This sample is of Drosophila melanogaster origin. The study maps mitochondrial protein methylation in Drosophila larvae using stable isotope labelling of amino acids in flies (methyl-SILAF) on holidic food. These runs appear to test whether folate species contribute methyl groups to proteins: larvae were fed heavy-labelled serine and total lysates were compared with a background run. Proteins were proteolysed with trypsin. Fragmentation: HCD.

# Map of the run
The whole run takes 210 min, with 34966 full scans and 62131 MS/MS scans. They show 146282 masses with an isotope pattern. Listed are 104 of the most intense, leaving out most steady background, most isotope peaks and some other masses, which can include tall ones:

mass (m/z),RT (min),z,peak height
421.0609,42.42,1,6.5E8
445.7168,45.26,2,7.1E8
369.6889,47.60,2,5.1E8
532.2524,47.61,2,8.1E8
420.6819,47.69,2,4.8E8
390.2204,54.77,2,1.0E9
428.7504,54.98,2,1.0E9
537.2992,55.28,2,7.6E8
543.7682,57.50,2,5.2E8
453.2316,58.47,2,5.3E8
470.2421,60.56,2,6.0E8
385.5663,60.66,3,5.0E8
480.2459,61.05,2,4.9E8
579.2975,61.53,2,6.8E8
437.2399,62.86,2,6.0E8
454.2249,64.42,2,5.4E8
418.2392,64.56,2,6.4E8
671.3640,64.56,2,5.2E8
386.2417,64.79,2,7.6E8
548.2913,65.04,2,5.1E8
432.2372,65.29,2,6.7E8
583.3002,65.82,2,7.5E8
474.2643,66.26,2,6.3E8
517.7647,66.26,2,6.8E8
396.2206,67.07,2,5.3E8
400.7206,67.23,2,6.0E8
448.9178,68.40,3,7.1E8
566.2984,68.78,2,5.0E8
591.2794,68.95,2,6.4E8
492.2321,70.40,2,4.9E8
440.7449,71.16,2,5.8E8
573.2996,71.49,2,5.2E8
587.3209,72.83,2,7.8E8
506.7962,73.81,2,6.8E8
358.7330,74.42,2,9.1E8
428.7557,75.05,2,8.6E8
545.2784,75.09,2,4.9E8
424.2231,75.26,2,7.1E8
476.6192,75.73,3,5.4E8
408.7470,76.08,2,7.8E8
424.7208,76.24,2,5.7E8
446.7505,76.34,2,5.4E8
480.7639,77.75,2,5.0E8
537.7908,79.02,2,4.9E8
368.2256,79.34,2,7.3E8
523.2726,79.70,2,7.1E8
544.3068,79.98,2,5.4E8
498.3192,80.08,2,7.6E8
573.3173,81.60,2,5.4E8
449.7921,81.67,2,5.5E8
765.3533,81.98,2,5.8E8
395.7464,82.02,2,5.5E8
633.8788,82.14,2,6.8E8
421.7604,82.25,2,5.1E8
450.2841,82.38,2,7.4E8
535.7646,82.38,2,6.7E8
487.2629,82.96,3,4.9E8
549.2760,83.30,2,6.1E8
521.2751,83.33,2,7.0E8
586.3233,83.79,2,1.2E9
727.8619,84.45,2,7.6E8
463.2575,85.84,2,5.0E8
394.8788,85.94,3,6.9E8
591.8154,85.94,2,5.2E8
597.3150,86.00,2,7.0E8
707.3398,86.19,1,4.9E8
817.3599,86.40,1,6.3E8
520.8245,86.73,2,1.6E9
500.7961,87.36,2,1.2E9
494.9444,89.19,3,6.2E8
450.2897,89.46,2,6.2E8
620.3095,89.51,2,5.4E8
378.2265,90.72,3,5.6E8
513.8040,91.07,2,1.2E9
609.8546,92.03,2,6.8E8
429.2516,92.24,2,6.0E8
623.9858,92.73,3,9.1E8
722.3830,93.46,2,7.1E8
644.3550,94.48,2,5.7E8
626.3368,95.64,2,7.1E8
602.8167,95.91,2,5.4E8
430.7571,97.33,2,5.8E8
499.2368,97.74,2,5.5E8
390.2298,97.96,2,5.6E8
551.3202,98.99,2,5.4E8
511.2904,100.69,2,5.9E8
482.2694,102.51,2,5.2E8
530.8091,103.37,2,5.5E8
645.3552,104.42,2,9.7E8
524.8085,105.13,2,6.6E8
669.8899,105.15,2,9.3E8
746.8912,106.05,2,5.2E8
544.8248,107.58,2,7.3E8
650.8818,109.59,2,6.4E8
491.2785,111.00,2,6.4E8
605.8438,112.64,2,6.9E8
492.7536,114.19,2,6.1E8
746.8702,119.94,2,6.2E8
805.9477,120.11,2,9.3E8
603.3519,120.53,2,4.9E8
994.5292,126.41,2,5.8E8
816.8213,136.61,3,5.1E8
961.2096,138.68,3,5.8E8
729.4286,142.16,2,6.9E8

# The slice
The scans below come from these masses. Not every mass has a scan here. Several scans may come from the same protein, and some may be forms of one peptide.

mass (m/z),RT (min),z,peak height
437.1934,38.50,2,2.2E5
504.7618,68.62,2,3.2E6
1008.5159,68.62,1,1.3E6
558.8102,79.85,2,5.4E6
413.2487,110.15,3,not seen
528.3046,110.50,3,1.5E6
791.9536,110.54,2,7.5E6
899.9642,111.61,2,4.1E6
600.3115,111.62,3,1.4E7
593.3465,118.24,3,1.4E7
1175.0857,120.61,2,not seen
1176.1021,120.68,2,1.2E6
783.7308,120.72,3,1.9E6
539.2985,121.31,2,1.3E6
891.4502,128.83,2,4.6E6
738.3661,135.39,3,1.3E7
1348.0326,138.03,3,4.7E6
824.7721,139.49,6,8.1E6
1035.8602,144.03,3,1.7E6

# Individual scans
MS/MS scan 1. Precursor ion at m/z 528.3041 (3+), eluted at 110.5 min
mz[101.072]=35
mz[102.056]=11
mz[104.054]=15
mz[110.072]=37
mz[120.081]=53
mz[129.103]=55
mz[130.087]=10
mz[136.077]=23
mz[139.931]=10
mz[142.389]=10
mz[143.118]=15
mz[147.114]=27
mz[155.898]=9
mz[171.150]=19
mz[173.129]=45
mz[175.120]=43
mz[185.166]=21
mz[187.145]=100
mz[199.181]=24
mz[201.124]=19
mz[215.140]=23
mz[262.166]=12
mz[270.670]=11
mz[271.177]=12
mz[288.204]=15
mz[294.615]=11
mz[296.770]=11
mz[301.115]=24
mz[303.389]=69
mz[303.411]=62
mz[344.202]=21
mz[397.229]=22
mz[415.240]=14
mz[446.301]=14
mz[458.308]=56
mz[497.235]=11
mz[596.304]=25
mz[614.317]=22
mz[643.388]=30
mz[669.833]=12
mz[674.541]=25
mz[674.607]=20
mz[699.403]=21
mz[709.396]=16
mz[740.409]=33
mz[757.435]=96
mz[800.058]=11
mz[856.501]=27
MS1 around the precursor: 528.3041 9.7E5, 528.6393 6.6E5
Possible identities:
1. TLGGADVLVNNAGIIR	0.99
Explained peaks: y1 = 175.120, y2 = 288.204, y4 = 458.308, y6 = 643.388, y7 = 757.435, y8 = 856.501, b2 = 215.140, b7 = 614.317, y2-17 = 271.177, y7-17 = 740.409, b6-18 = 497.235, b7-18 = 596.304, b8-18 = 709.396, a2 = 187.145, int. GGAD = 301.115

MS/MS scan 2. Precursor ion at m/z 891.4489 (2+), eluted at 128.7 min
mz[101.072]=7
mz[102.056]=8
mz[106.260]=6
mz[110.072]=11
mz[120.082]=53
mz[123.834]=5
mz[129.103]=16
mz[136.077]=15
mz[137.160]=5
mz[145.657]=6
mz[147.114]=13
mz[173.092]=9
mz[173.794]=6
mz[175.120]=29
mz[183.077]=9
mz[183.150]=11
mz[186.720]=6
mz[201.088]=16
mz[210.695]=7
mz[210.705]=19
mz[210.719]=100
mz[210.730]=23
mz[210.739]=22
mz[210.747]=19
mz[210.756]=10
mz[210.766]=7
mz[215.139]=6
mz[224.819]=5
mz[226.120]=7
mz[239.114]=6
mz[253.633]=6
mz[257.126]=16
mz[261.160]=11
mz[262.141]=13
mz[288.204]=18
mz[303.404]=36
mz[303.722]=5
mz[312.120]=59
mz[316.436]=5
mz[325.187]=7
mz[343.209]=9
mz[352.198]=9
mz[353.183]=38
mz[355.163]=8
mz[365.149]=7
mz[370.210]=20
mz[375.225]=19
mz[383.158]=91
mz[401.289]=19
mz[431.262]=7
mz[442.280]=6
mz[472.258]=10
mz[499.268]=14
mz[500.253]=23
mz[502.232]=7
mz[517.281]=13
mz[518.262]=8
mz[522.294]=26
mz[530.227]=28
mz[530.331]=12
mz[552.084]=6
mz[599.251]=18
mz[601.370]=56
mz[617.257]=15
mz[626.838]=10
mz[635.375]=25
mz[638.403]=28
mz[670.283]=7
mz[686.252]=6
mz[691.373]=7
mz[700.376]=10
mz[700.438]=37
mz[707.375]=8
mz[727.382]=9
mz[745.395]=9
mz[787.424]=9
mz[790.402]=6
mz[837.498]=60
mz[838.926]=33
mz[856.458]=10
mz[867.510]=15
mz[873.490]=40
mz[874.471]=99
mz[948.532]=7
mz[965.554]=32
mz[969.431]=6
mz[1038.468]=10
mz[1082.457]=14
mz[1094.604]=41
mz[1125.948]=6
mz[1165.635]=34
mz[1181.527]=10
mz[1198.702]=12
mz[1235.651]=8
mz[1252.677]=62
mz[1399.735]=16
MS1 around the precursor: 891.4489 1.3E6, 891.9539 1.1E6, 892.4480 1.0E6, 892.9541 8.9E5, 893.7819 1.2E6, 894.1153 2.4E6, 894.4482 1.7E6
Possible identities:
1. [Gln->pyro-Glu]-QAEAFSAEQHVAEILR	0.99
Explained peaks: y1 = 175.120, y2 = 288.204, y3 = 401.289, y4 = 530.331, y5 = 601.370, y6 = 700.438, y7 = 837.498, y8 = 965.554, y9 = 1094.604, y10 = 1165.635, y11 = 1252.677, y11^2 = 626.838, y12 = 1399.735, y12^2 = 700.376, b2 = 183.077, b3 = 312.120, b4 = 383.158, b5 = 530.227, b6 = 617.257, b10 = 1082.457, b11 = 1181.527, y8-17 = 948.532, y11-17 = 1235.651, y12-18^2 = 691.373, y13-17^2 = 727.382, b4-18 = 365.149, b6-18 = 599.251, b7-18 = 670.283, a4 = 355.163, a5 = 502.232, int. AE-28 = 173.092, int. AE = 201.088, imm. Q = 101.072, imm. E = 102.056, imm. H = 110.072, imm. F = 120.082

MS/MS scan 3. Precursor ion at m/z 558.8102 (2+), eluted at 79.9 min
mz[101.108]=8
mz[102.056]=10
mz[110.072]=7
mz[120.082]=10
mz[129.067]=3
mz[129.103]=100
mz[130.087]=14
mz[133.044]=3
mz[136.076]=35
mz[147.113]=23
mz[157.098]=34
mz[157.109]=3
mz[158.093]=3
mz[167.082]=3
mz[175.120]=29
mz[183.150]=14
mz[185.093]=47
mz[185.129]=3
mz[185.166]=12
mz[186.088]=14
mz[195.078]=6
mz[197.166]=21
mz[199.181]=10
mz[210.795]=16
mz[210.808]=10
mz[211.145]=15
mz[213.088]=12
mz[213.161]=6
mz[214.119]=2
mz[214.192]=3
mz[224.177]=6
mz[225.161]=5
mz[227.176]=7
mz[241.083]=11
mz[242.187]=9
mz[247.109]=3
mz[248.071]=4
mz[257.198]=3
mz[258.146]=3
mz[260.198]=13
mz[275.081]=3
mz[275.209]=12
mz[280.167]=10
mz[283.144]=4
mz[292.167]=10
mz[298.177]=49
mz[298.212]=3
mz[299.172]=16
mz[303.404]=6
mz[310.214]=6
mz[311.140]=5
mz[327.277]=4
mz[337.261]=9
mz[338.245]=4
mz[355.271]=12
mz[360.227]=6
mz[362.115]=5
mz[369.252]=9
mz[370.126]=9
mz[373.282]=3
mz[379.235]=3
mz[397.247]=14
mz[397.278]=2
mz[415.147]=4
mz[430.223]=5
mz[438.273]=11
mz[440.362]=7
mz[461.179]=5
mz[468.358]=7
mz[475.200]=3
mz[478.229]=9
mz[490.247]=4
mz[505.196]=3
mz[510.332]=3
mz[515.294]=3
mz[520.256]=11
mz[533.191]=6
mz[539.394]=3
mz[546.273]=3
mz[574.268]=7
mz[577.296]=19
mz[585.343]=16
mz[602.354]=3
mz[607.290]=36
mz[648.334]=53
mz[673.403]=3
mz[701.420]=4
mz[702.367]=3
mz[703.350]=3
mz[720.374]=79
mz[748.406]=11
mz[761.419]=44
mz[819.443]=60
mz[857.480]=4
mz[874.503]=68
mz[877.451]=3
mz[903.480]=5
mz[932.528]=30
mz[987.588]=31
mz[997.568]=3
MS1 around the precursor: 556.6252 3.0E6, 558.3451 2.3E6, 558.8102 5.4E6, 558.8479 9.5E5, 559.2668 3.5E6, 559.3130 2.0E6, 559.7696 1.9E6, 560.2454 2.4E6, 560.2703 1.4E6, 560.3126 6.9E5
Possible identities:
1. SPLVLSC[Carbamidomethyl]NVK	0.99
Explained peaks: y1 = 147.113, y3 = 360.227, y4 = 520.256, y5 = 607.290, y6 = 720.374, y7 = 819.443, y8 = 932.528, y9^2 = 515.294, b2 = 185.093, b3 = 298.177, b4 = 397.247, b5 = 510.332, y1-18 = 129.103, y1-17 = 130.087, y6-18 = 702.367, y6-17 = 703.350, b2-18 = 167.082, b3-18 = 280.167, b4-18 = 379.235, a2 = 157.098, a4 = 369.252, int. PLV = 310.214, int. SC[Carbamidomethyl]N = 362.115, int. LSC[Carbamidomethyl]N = 475.200, imm. K = 101.108, imm. C(cam) = 133.044
Looks chimeric with: KLLIAVTSDR, 2+, precursor 558.34. Ions: y1 = 175.120, b2 = 242.187, b3 = 355.271, b4 = 468.358, y4 = 478.229, b5 = 539.394, y5 = 577.296, y6 = 648.334, y7 = 761.419, y8 = 874.503, y9 = 987.588

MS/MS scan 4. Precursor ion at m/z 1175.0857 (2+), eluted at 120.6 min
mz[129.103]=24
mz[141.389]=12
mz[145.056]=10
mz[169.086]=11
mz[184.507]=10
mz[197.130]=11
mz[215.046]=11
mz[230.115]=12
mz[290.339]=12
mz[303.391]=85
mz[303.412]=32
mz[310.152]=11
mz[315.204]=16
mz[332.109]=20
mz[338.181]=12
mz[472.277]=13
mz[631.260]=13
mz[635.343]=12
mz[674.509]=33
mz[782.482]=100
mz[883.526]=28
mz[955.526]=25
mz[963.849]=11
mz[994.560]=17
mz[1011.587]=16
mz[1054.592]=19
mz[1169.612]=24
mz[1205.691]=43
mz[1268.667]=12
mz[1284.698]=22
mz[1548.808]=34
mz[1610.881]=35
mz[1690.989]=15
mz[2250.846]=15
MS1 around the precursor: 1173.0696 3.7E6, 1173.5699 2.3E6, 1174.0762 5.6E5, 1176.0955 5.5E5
Possible identities:
1. SEDIADAVTYC[Carbamidomethyl]IQTPPTVQIK	0.90
Explained peaks: y7 = 782.482, y8 = 883.526, y9 = 1011.587, y11 = 1284.698, y13 = 1548.808, b3 = 332.109, b6 = 631.260, y1-18 = 129.103, y9-17 = 994.560

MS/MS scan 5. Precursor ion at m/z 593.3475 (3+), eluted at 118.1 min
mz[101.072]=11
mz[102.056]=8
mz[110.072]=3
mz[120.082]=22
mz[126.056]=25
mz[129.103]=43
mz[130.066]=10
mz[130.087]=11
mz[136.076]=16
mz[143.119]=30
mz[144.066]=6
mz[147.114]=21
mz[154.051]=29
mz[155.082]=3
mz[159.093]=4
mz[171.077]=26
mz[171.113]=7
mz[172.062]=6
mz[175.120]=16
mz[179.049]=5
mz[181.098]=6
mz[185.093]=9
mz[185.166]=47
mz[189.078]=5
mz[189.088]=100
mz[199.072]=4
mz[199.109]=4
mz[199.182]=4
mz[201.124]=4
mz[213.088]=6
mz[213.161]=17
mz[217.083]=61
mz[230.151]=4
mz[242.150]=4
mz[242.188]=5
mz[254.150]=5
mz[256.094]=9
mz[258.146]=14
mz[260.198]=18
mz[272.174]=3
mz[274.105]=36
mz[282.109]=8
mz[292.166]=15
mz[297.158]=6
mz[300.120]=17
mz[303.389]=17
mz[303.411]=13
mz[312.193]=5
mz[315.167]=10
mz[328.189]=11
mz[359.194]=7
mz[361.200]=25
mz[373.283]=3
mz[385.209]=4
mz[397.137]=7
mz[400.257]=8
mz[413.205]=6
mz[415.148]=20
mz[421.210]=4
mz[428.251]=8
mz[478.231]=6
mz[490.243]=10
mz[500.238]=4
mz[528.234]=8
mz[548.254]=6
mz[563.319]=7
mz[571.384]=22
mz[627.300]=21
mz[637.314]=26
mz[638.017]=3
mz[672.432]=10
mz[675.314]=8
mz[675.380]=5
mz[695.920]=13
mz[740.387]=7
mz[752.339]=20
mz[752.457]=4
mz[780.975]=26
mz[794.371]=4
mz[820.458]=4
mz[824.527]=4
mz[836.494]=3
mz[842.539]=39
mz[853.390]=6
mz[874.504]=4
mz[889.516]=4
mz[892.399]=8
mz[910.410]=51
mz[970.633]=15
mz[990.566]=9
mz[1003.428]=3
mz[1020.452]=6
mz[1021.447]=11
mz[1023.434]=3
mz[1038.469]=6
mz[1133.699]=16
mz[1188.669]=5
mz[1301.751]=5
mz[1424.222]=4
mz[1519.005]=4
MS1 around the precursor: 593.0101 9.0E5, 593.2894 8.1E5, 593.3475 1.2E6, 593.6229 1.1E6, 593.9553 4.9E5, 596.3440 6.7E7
Possible identities: no reliable match
Part of the spectrum fits: LVDPSDLQGTDFEWR, 3+, precursor 593.29. Ions: y1 = 175.120, b2 = 213.161, b3 = 328.189, y2 = 361.200, y3 = 490.243, b6 = 627.300, y4 = 637.314, b7 = 740.387, y5 = 752.339, y6 = 853.390, y7 = 910.410, y8 = 1038.469

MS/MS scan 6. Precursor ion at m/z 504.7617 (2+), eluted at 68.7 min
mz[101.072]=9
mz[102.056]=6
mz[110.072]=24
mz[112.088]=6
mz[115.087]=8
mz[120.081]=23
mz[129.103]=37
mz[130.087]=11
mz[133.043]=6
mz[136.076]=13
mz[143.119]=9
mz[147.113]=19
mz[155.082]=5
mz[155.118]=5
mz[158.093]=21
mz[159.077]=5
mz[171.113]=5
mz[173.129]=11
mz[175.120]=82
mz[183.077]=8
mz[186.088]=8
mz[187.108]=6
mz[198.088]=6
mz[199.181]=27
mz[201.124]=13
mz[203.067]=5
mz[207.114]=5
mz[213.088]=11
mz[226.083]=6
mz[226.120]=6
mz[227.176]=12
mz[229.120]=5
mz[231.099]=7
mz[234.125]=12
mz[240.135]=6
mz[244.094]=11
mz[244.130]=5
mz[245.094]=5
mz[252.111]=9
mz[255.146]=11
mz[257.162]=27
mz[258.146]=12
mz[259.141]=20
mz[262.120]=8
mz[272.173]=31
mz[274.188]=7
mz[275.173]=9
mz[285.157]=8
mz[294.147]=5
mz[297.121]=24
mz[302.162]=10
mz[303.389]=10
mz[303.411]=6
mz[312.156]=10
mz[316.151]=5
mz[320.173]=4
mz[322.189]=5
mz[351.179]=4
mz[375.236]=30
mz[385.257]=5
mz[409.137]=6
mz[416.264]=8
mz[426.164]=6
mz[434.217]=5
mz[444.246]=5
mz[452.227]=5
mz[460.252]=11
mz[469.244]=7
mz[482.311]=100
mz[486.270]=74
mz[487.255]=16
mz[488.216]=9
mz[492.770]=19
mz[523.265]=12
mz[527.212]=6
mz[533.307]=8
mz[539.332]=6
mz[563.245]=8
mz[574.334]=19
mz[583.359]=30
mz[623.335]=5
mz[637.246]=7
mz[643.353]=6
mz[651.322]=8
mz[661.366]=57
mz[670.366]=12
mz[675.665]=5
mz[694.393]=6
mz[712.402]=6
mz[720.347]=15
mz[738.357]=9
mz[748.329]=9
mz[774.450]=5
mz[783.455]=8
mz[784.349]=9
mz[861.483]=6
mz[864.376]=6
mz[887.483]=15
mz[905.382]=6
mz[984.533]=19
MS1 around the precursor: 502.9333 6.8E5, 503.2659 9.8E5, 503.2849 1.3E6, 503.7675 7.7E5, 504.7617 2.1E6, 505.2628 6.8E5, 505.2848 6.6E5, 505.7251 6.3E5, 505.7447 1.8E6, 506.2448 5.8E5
Possible identities:
1. [Gln->pyro-Glu]-QANETPLPR	0.99
Explained peaks: y1 = 175.120, y2 = 272.173, y3 = 385.257, y4 = 482.311, y5 = 583.359, y6 = 712.402, b2 = 183.077, b3 = 297.121, b4 = 426.164, b5 = 527.212, y1-17 = 158.093, y2-17 = 255.146, y6-18 = 694.393, b4-17 = 409.137, a2 = 155.082, imm. Q = 101.072, imm. E = 102.056, imm. R-17 = 112.088
Looks chimeric with: HNVTAQSISGTGALR, 3+, precursor 504.60. Ions: b2 = 252.111, b3 = 351.179, y4 = 416.264, b4 = 452.227, b5 = 523.265, y6 = 574.334, b6 = 651.322, y7 = 661.366, b7 = 738.357, y8 = 774.450, y9 = 861.483

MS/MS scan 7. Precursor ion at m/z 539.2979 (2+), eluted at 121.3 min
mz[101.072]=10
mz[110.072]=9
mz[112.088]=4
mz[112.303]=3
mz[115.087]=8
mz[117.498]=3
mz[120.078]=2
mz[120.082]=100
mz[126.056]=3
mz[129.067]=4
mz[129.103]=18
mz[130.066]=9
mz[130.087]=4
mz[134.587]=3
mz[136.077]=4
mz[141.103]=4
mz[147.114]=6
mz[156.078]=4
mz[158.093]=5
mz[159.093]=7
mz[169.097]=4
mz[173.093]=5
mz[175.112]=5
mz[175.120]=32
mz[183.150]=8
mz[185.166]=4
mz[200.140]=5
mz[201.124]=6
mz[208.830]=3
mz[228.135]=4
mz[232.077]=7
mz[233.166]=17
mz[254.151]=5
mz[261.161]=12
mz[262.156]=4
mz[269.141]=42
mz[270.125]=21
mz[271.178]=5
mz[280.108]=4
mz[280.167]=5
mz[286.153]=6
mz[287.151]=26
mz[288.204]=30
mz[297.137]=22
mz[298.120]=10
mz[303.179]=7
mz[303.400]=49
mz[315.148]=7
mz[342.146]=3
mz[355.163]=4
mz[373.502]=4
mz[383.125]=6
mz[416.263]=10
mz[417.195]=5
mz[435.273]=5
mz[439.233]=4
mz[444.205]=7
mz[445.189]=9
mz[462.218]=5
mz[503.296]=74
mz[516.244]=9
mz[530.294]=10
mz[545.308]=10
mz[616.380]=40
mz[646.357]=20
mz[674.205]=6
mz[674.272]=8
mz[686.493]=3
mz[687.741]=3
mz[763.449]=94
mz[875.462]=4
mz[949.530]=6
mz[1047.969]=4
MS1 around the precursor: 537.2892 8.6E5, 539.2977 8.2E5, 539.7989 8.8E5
Possible identities:
1. QWFLSLQR	0.99
Explained peaks: y1 = 175.120, y2 = 303.179, y3 = 416.263, y4 = 503.296, y5 = 616.380, y6 = 763.449, y7 = 949.530, b2 = 315.148, b3 = 462.218, y1-17 = 158.093, y2-17 = 286.153, b2-18 = 297.137, b2-17 = 298.120, b3-18 = 444.205, b3-17 = 445.189, a1 = 101.072, a2 = 287.151, precursor-18^2 = 530.294, int. LS = 201.124, int. FL-28 = 233.166, int. FL = 261.161, imm. R-17 = 112.088, imm. F = 120.082, imm. W = 159.093

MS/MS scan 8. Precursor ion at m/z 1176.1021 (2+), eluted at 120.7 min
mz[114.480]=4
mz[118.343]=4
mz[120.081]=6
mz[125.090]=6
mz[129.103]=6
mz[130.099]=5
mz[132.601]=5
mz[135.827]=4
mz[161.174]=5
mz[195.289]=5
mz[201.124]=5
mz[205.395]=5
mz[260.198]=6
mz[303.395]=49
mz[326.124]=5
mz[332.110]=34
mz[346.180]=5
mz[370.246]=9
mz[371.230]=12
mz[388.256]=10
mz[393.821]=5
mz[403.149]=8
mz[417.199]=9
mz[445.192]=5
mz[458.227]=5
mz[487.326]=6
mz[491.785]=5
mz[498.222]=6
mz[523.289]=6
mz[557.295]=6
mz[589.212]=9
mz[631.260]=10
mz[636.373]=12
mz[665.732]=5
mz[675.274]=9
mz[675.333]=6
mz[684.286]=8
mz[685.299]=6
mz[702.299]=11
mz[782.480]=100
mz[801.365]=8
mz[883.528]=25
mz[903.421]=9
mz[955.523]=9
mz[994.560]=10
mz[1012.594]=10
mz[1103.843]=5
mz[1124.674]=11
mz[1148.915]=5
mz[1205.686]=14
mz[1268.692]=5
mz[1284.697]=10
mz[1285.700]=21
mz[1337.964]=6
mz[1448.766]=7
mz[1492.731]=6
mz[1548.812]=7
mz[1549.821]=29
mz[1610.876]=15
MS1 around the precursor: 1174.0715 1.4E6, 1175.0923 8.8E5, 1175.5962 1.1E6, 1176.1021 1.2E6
Possible identities:
1. SEDIADAVTYC[Carbamidomethyl]IQTPPTVQIK selected as M+2	0.99
Explained peaks: y2 = 260.198, y3 = 388.256, y4 = 487.326, y7 = 782.480, y8 = 883.528, y10 = 1124.674, y11 = 1284.697, y13 = 1548.812, b3 = 332.110, b4 = 445.192, b6 = 631.260, b7 = 702.299, b8 = 801.365, y1-18 = 129.103, y3-18 = 370.246, y3-17 = 371.230, y9-17 = 994.560, b5-18 = 498.222, b7-18 = 684.286, a4 = 417.199, int. VT = 201.124, int. PPTVQ = 523.289, int. PPTVQI = 636.373, y11 M+1 = 1285.700, y13 M+1 = 1549.821

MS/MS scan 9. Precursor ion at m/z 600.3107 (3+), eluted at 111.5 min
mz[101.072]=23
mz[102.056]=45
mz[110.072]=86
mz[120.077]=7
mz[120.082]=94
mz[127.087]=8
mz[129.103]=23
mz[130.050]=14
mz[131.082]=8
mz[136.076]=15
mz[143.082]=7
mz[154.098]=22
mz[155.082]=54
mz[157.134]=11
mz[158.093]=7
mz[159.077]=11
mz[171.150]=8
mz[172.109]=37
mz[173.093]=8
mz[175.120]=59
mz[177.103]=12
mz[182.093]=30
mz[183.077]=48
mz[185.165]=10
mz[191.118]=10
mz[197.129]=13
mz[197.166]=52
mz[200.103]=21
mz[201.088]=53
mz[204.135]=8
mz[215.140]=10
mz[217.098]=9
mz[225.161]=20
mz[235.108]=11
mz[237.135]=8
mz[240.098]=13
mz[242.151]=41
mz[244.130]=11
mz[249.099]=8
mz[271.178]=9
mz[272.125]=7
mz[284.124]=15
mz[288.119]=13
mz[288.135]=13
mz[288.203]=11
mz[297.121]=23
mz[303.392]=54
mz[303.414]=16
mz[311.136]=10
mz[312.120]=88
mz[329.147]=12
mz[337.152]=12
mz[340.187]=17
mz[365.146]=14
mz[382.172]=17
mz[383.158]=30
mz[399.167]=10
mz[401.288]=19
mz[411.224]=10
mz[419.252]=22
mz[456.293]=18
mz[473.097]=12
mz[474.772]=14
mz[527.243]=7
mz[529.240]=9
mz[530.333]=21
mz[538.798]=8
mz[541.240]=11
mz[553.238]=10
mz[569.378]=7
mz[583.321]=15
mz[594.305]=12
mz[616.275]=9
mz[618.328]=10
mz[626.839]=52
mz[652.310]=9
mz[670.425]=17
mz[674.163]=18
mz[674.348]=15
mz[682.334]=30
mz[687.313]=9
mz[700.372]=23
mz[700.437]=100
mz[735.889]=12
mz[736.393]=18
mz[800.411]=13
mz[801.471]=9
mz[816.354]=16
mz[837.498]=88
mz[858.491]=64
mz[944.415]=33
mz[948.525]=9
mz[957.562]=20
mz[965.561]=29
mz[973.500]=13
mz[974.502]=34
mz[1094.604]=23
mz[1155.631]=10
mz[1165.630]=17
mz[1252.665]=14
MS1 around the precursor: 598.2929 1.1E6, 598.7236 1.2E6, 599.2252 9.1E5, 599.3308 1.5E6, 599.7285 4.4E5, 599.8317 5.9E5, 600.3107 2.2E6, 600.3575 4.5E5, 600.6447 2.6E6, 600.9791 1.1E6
Against scan 2, this peptide measures about 17.03 Da heavier. Shared peaks include that scan's y6, y7, y8, y9, y10, y11, y11^2 and y12^2. Shifted by that mass: scan 2's b2 to 200.103, b3 to 329.147.
Possible identities:
1. QAEAFSAEQHVAEILR	0.99
Explained peaks: y1 = 175.120, y2 = 288.203, y3 = 401.288, y4 = 530.333, y6 = 700.437, y7 = 837.498, y7^2 = 419.252, y8 = 965.561, y9 = 1094.604, y10 = 1165.630, y10^2 = 583.321, y11 = 1252.665, y11^2 = 626.839, y12^2 = 700.372, y13^2 = 735.889, y14^2 = 800.411, b2 = 200.103, b3 = 329.147, y1-17 = 158.093, y2-17 = 271.178, y8-17 = 948.525, y8-17^2 = 474.772, y9-18^2 = 538.798, y11-17^2 = 618.328, b2-18 = 182.093, b2-17 = 183.077, b3-18 = 311.136, b3-17 = 312.120, b4-18 = 382.172, b4-17 = 383.158, b5-18 = 529.240, b6-18 = 616.275, b7-18 = 687.313, b8-18 = 816.354, b9-18 = 944.415, b10-18^2 = 541.240, a1 = 101.072, a2 = 172.109, precursor-18^3 = 594.305, int. SA-28 = 131.082, int. SA = 159.077, int. AE-28 = 173.093, int. AE = 201.088, int. FS-18 = 217.098, int. FS = 235.108, int. HV = 237.135, int. AEA = 272.125, int. SAE = 288.119, imm. E = 102.056, imm. H = 110.072, imm. F = 120.082, y13^2 M+1 = 736.393

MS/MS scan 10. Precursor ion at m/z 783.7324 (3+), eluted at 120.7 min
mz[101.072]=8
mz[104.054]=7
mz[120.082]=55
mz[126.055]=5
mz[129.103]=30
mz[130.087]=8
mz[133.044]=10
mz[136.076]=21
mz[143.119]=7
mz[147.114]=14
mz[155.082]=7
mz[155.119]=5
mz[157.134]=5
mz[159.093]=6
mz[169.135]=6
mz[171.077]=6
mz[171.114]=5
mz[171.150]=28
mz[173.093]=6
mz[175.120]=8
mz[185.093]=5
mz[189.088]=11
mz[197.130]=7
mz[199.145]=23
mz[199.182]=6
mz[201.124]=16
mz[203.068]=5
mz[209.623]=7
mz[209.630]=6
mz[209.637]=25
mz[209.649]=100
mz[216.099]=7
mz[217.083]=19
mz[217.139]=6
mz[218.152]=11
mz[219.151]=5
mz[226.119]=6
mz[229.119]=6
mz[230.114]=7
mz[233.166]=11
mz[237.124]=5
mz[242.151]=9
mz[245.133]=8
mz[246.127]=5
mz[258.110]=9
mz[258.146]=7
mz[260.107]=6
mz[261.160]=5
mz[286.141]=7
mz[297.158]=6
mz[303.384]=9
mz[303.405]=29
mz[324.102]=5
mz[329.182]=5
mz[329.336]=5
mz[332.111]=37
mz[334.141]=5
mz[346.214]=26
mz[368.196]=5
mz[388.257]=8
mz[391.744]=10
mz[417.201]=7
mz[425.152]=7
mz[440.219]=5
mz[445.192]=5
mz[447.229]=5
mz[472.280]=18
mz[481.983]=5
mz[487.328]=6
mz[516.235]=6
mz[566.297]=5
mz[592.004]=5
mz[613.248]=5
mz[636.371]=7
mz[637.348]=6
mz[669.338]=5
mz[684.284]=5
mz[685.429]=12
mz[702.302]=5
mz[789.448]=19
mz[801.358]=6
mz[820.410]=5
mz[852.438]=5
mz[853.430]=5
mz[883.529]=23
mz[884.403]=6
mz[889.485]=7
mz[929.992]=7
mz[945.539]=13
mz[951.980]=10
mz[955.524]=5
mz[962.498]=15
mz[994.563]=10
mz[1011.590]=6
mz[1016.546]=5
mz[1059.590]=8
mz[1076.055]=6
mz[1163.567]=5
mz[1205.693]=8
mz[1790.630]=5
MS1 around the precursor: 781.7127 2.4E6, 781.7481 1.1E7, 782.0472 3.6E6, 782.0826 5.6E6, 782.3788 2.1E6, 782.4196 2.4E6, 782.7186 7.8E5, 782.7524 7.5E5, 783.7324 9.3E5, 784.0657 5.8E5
Same neutral mass as scan 4, at another charge and at about the same time. The peaks in common include that scan's b3, y8 and y9.
Possible identities:
1. SEDIADAVTYC[Carbamidomethyl]IQTPPTVQIK	0.99
Explained peaks: y1 = 147.114, y3 = 388.257, y4 = 487.328, y6 = 685.429, y7^2 = 391.744, y8 = 883.529, y9 = 1011.590, b2 = 217.083, b3 = 332.111, b4 = 445.192, b5 = 516.235, b7 = 702.302, y1-18 = 129.103, y1-17 = 130.087, y9-17 = 994.563, b6-18 = 613.248, b7-18 = 684.284, b9-18 = 884.403, a2 = 189.088, a4 = 417.201, int. ADA = 258.110, int. DAV = 286.141, int. TVQ = 329.182, int. TYC[Carbamidomethyl] = 425.152, int. PPTVQI = 636.371, imm. Q = 101.072, imm. C(cam) = 133.044, imm. Y = 136.076

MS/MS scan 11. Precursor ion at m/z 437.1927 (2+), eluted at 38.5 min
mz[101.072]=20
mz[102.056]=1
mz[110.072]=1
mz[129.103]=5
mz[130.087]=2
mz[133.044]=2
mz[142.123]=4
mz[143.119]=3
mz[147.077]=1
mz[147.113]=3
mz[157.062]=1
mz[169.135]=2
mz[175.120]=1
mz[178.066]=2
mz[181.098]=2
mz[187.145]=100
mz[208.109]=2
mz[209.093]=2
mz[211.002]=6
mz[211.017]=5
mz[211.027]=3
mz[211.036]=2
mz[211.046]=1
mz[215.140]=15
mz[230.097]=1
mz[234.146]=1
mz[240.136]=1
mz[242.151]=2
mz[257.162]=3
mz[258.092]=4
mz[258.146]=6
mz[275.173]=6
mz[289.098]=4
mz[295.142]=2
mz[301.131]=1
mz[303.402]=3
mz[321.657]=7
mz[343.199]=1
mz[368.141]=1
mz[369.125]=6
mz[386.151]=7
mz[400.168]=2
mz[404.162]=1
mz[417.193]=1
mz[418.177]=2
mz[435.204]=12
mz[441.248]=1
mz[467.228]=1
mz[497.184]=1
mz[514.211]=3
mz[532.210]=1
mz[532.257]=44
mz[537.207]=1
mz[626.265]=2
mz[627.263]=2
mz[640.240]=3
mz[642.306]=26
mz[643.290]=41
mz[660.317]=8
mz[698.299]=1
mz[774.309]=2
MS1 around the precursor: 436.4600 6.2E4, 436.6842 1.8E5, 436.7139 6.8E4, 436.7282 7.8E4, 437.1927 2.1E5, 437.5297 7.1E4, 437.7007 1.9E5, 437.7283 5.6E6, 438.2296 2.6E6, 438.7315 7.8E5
Possible identities: no reliable match

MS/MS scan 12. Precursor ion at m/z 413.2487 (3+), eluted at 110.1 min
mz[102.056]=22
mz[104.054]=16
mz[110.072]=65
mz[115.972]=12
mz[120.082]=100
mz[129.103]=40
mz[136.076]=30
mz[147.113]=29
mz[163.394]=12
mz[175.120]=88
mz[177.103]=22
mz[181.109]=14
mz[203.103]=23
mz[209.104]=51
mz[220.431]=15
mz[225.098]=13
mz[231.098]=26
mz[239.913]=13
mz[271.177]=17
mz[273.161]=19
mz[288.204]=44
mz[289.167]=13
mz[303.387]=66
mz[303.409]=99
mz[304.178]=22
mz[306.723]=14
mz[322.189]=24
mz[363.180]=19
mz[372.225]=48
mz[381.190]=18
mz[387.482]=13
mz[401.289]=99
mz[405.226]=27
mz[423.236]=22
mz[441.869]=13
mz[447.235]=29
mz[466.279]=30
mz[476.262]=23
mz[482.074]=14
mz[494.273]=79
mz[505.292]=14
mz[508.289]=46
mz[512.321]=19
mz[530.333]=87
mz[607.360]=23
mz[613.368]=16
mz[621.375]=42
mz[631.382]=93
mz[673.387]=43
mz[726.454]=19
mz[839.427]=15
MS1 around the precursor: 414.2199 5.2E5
Possible identities:
1. HAITALTEILR	0.99
Explained peaks: y1 = 175.120, y2 = 288.204, y3 = 401.289, y4 = 530.333, y5 = 631.382, b2 = 209.104, b3 = 322.189, b4 = 423.236, b5 = 494.273, b6 = 607.360, y2-17 = 271.177, y4-18 = 512.321, y5-18 = 613.368, y6-18 = 726.454, b4-18 = 405.226, b5-18 = 476.262, a2 = 181.109, a5 = 466.279, int. TE-28 = 203.103, int. TE = 231.098, imm. E = 102.056, imm. H = 110.072

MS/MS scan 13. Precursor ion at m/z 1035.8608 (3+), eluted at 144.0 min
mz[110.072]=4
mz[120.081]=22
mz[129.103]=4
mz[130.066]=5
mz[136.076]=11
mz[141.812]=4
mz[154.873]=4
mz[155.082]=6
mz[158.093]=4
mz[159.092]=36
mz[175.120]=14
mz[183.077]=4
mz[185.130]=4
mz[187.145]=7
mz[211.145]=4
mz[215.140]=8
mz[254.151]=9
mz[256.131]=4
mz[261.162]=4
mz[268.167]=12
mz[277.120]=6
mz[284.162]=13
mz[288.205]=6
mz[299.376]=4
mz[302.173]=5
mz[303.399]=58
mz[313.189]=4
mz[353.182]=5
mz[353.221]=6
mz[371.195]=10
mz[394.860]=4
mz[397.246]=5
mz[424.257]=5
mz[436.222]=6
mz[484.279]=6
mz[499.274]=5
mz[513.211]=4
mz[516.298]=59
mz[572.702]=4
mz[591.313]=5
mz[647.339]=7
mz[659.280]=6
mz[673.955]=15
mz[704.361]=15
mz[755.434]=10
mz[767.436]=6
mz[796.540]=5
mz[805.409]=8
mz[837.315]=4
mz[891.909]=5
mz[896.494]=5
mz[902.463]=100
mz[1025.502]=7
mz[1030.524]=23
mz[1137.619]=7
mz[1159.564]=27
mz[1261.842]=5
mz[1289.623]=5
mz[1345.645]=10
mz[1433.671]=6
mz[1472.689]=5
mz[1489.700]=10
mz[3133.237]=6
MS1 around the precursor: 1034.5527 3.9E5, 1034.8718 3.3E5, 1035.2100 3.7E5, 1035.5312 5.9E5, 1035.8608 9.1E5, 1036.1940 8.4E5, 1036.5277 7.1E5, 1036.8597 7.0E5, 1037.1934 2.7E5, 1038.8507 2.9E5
Possible identities:
1. ITSISPGVVATEIFEAGSWEQPTGMPMLR selected as M+1	0.99
Explained peaks: y1 = 175.120, y2 = 288.205, y4 = 516.298, y5 = 647.339, y6 = 704.361, y7 = 805.409, y8 = 902.463, y9 = 1030.524, y10 = 1159.564, y11 = 1345.645, y13 = 1489.700, b2 = 215.140, b3 = 302.173, b8 = 755.434, y1-17 = 158.093, y4-17 = 499.274, b3-18 = 284.162, b4-18 = 397.246, b5-18 = 484.279, b12-18 = 1137.619, a2 = 187.145, int. PG = 155.082, int. PGV = 254.151, int. PTG = 256.131, int. IF = 261.162, int. FE = 277.120, int. PGVV = 353.221, int. PGVVA = 424.257, imm. F = 120.081, imm. W = 159.092

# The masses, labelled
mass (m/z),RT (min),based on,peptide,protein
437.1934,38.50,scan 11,unlabelled,-
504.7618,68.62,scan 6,[Gln->pyro-Glu]-QANETPLPR,Pdhb
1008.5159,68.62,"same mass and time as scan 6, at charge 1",[Gln->pyro-Glu]-QANETPLPR,Pdhb
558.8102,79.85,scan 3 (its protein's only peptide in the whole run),SPLVLSC[Carbamidomethyl]NVK,Bsg (rests on one peptide)
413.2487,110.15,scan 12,HAITALTEILR,FOHSDR
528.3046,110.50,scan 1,TLGGADVLVNNAGIIR,FOHSDR
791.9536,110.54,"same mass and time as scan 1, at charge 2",TLGGADVLVNNAGIIR,FOHSDR
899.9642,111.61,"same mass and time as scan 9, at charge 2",QAEAFSAEQHVAEILR,Pdhb
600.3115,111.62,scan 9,QAEAFSAEQHVAEILR,Pdhb
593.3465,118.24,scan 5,unlabelled,-
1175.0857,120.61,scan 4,SEDIADAVTYC[Carbamidomethyl]IQTPPTVQIK,FOHSDR
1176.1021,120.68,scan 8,SEDIADAVTYC[Carbamidomethyl]IQTPPTVQIK selected as M+2,FOHSDR
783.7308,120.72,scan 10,SEDIADAVTYC[Carbamidomethyl]IQTPPTVQIK,FOHSDR
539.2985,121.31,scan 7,QWFLSLQR,FOHSDR
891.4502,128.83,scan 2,[Gln->pyro-Glu]-QAEAFSAEQHVAEILR,Pdhb
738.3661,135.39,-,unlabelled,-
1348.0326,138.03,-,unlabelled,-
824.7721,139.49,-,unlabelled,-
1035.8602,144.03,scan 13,ITSISPGVVATEIFEAGSWEQPTGMPMLR selected as M+1,FOHSDR

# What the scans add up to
- Scans 1, 4, 7, 8, 10, 12 and 13: 5 peptides of GH01837p (FOHSDR, Q9VDC0). These scans cover residues 81-96, 126-133, 168-178 and 190-239 of its 250 residues.
- Scans 2, 6 and 9: 2 peptides of Isoform B of Pyruvate dehydrogenase E1 component subunit beta, mitochondrial (Pdhb, Q7K5K3-2). These scans cover residues 230-254 of its 273 residues.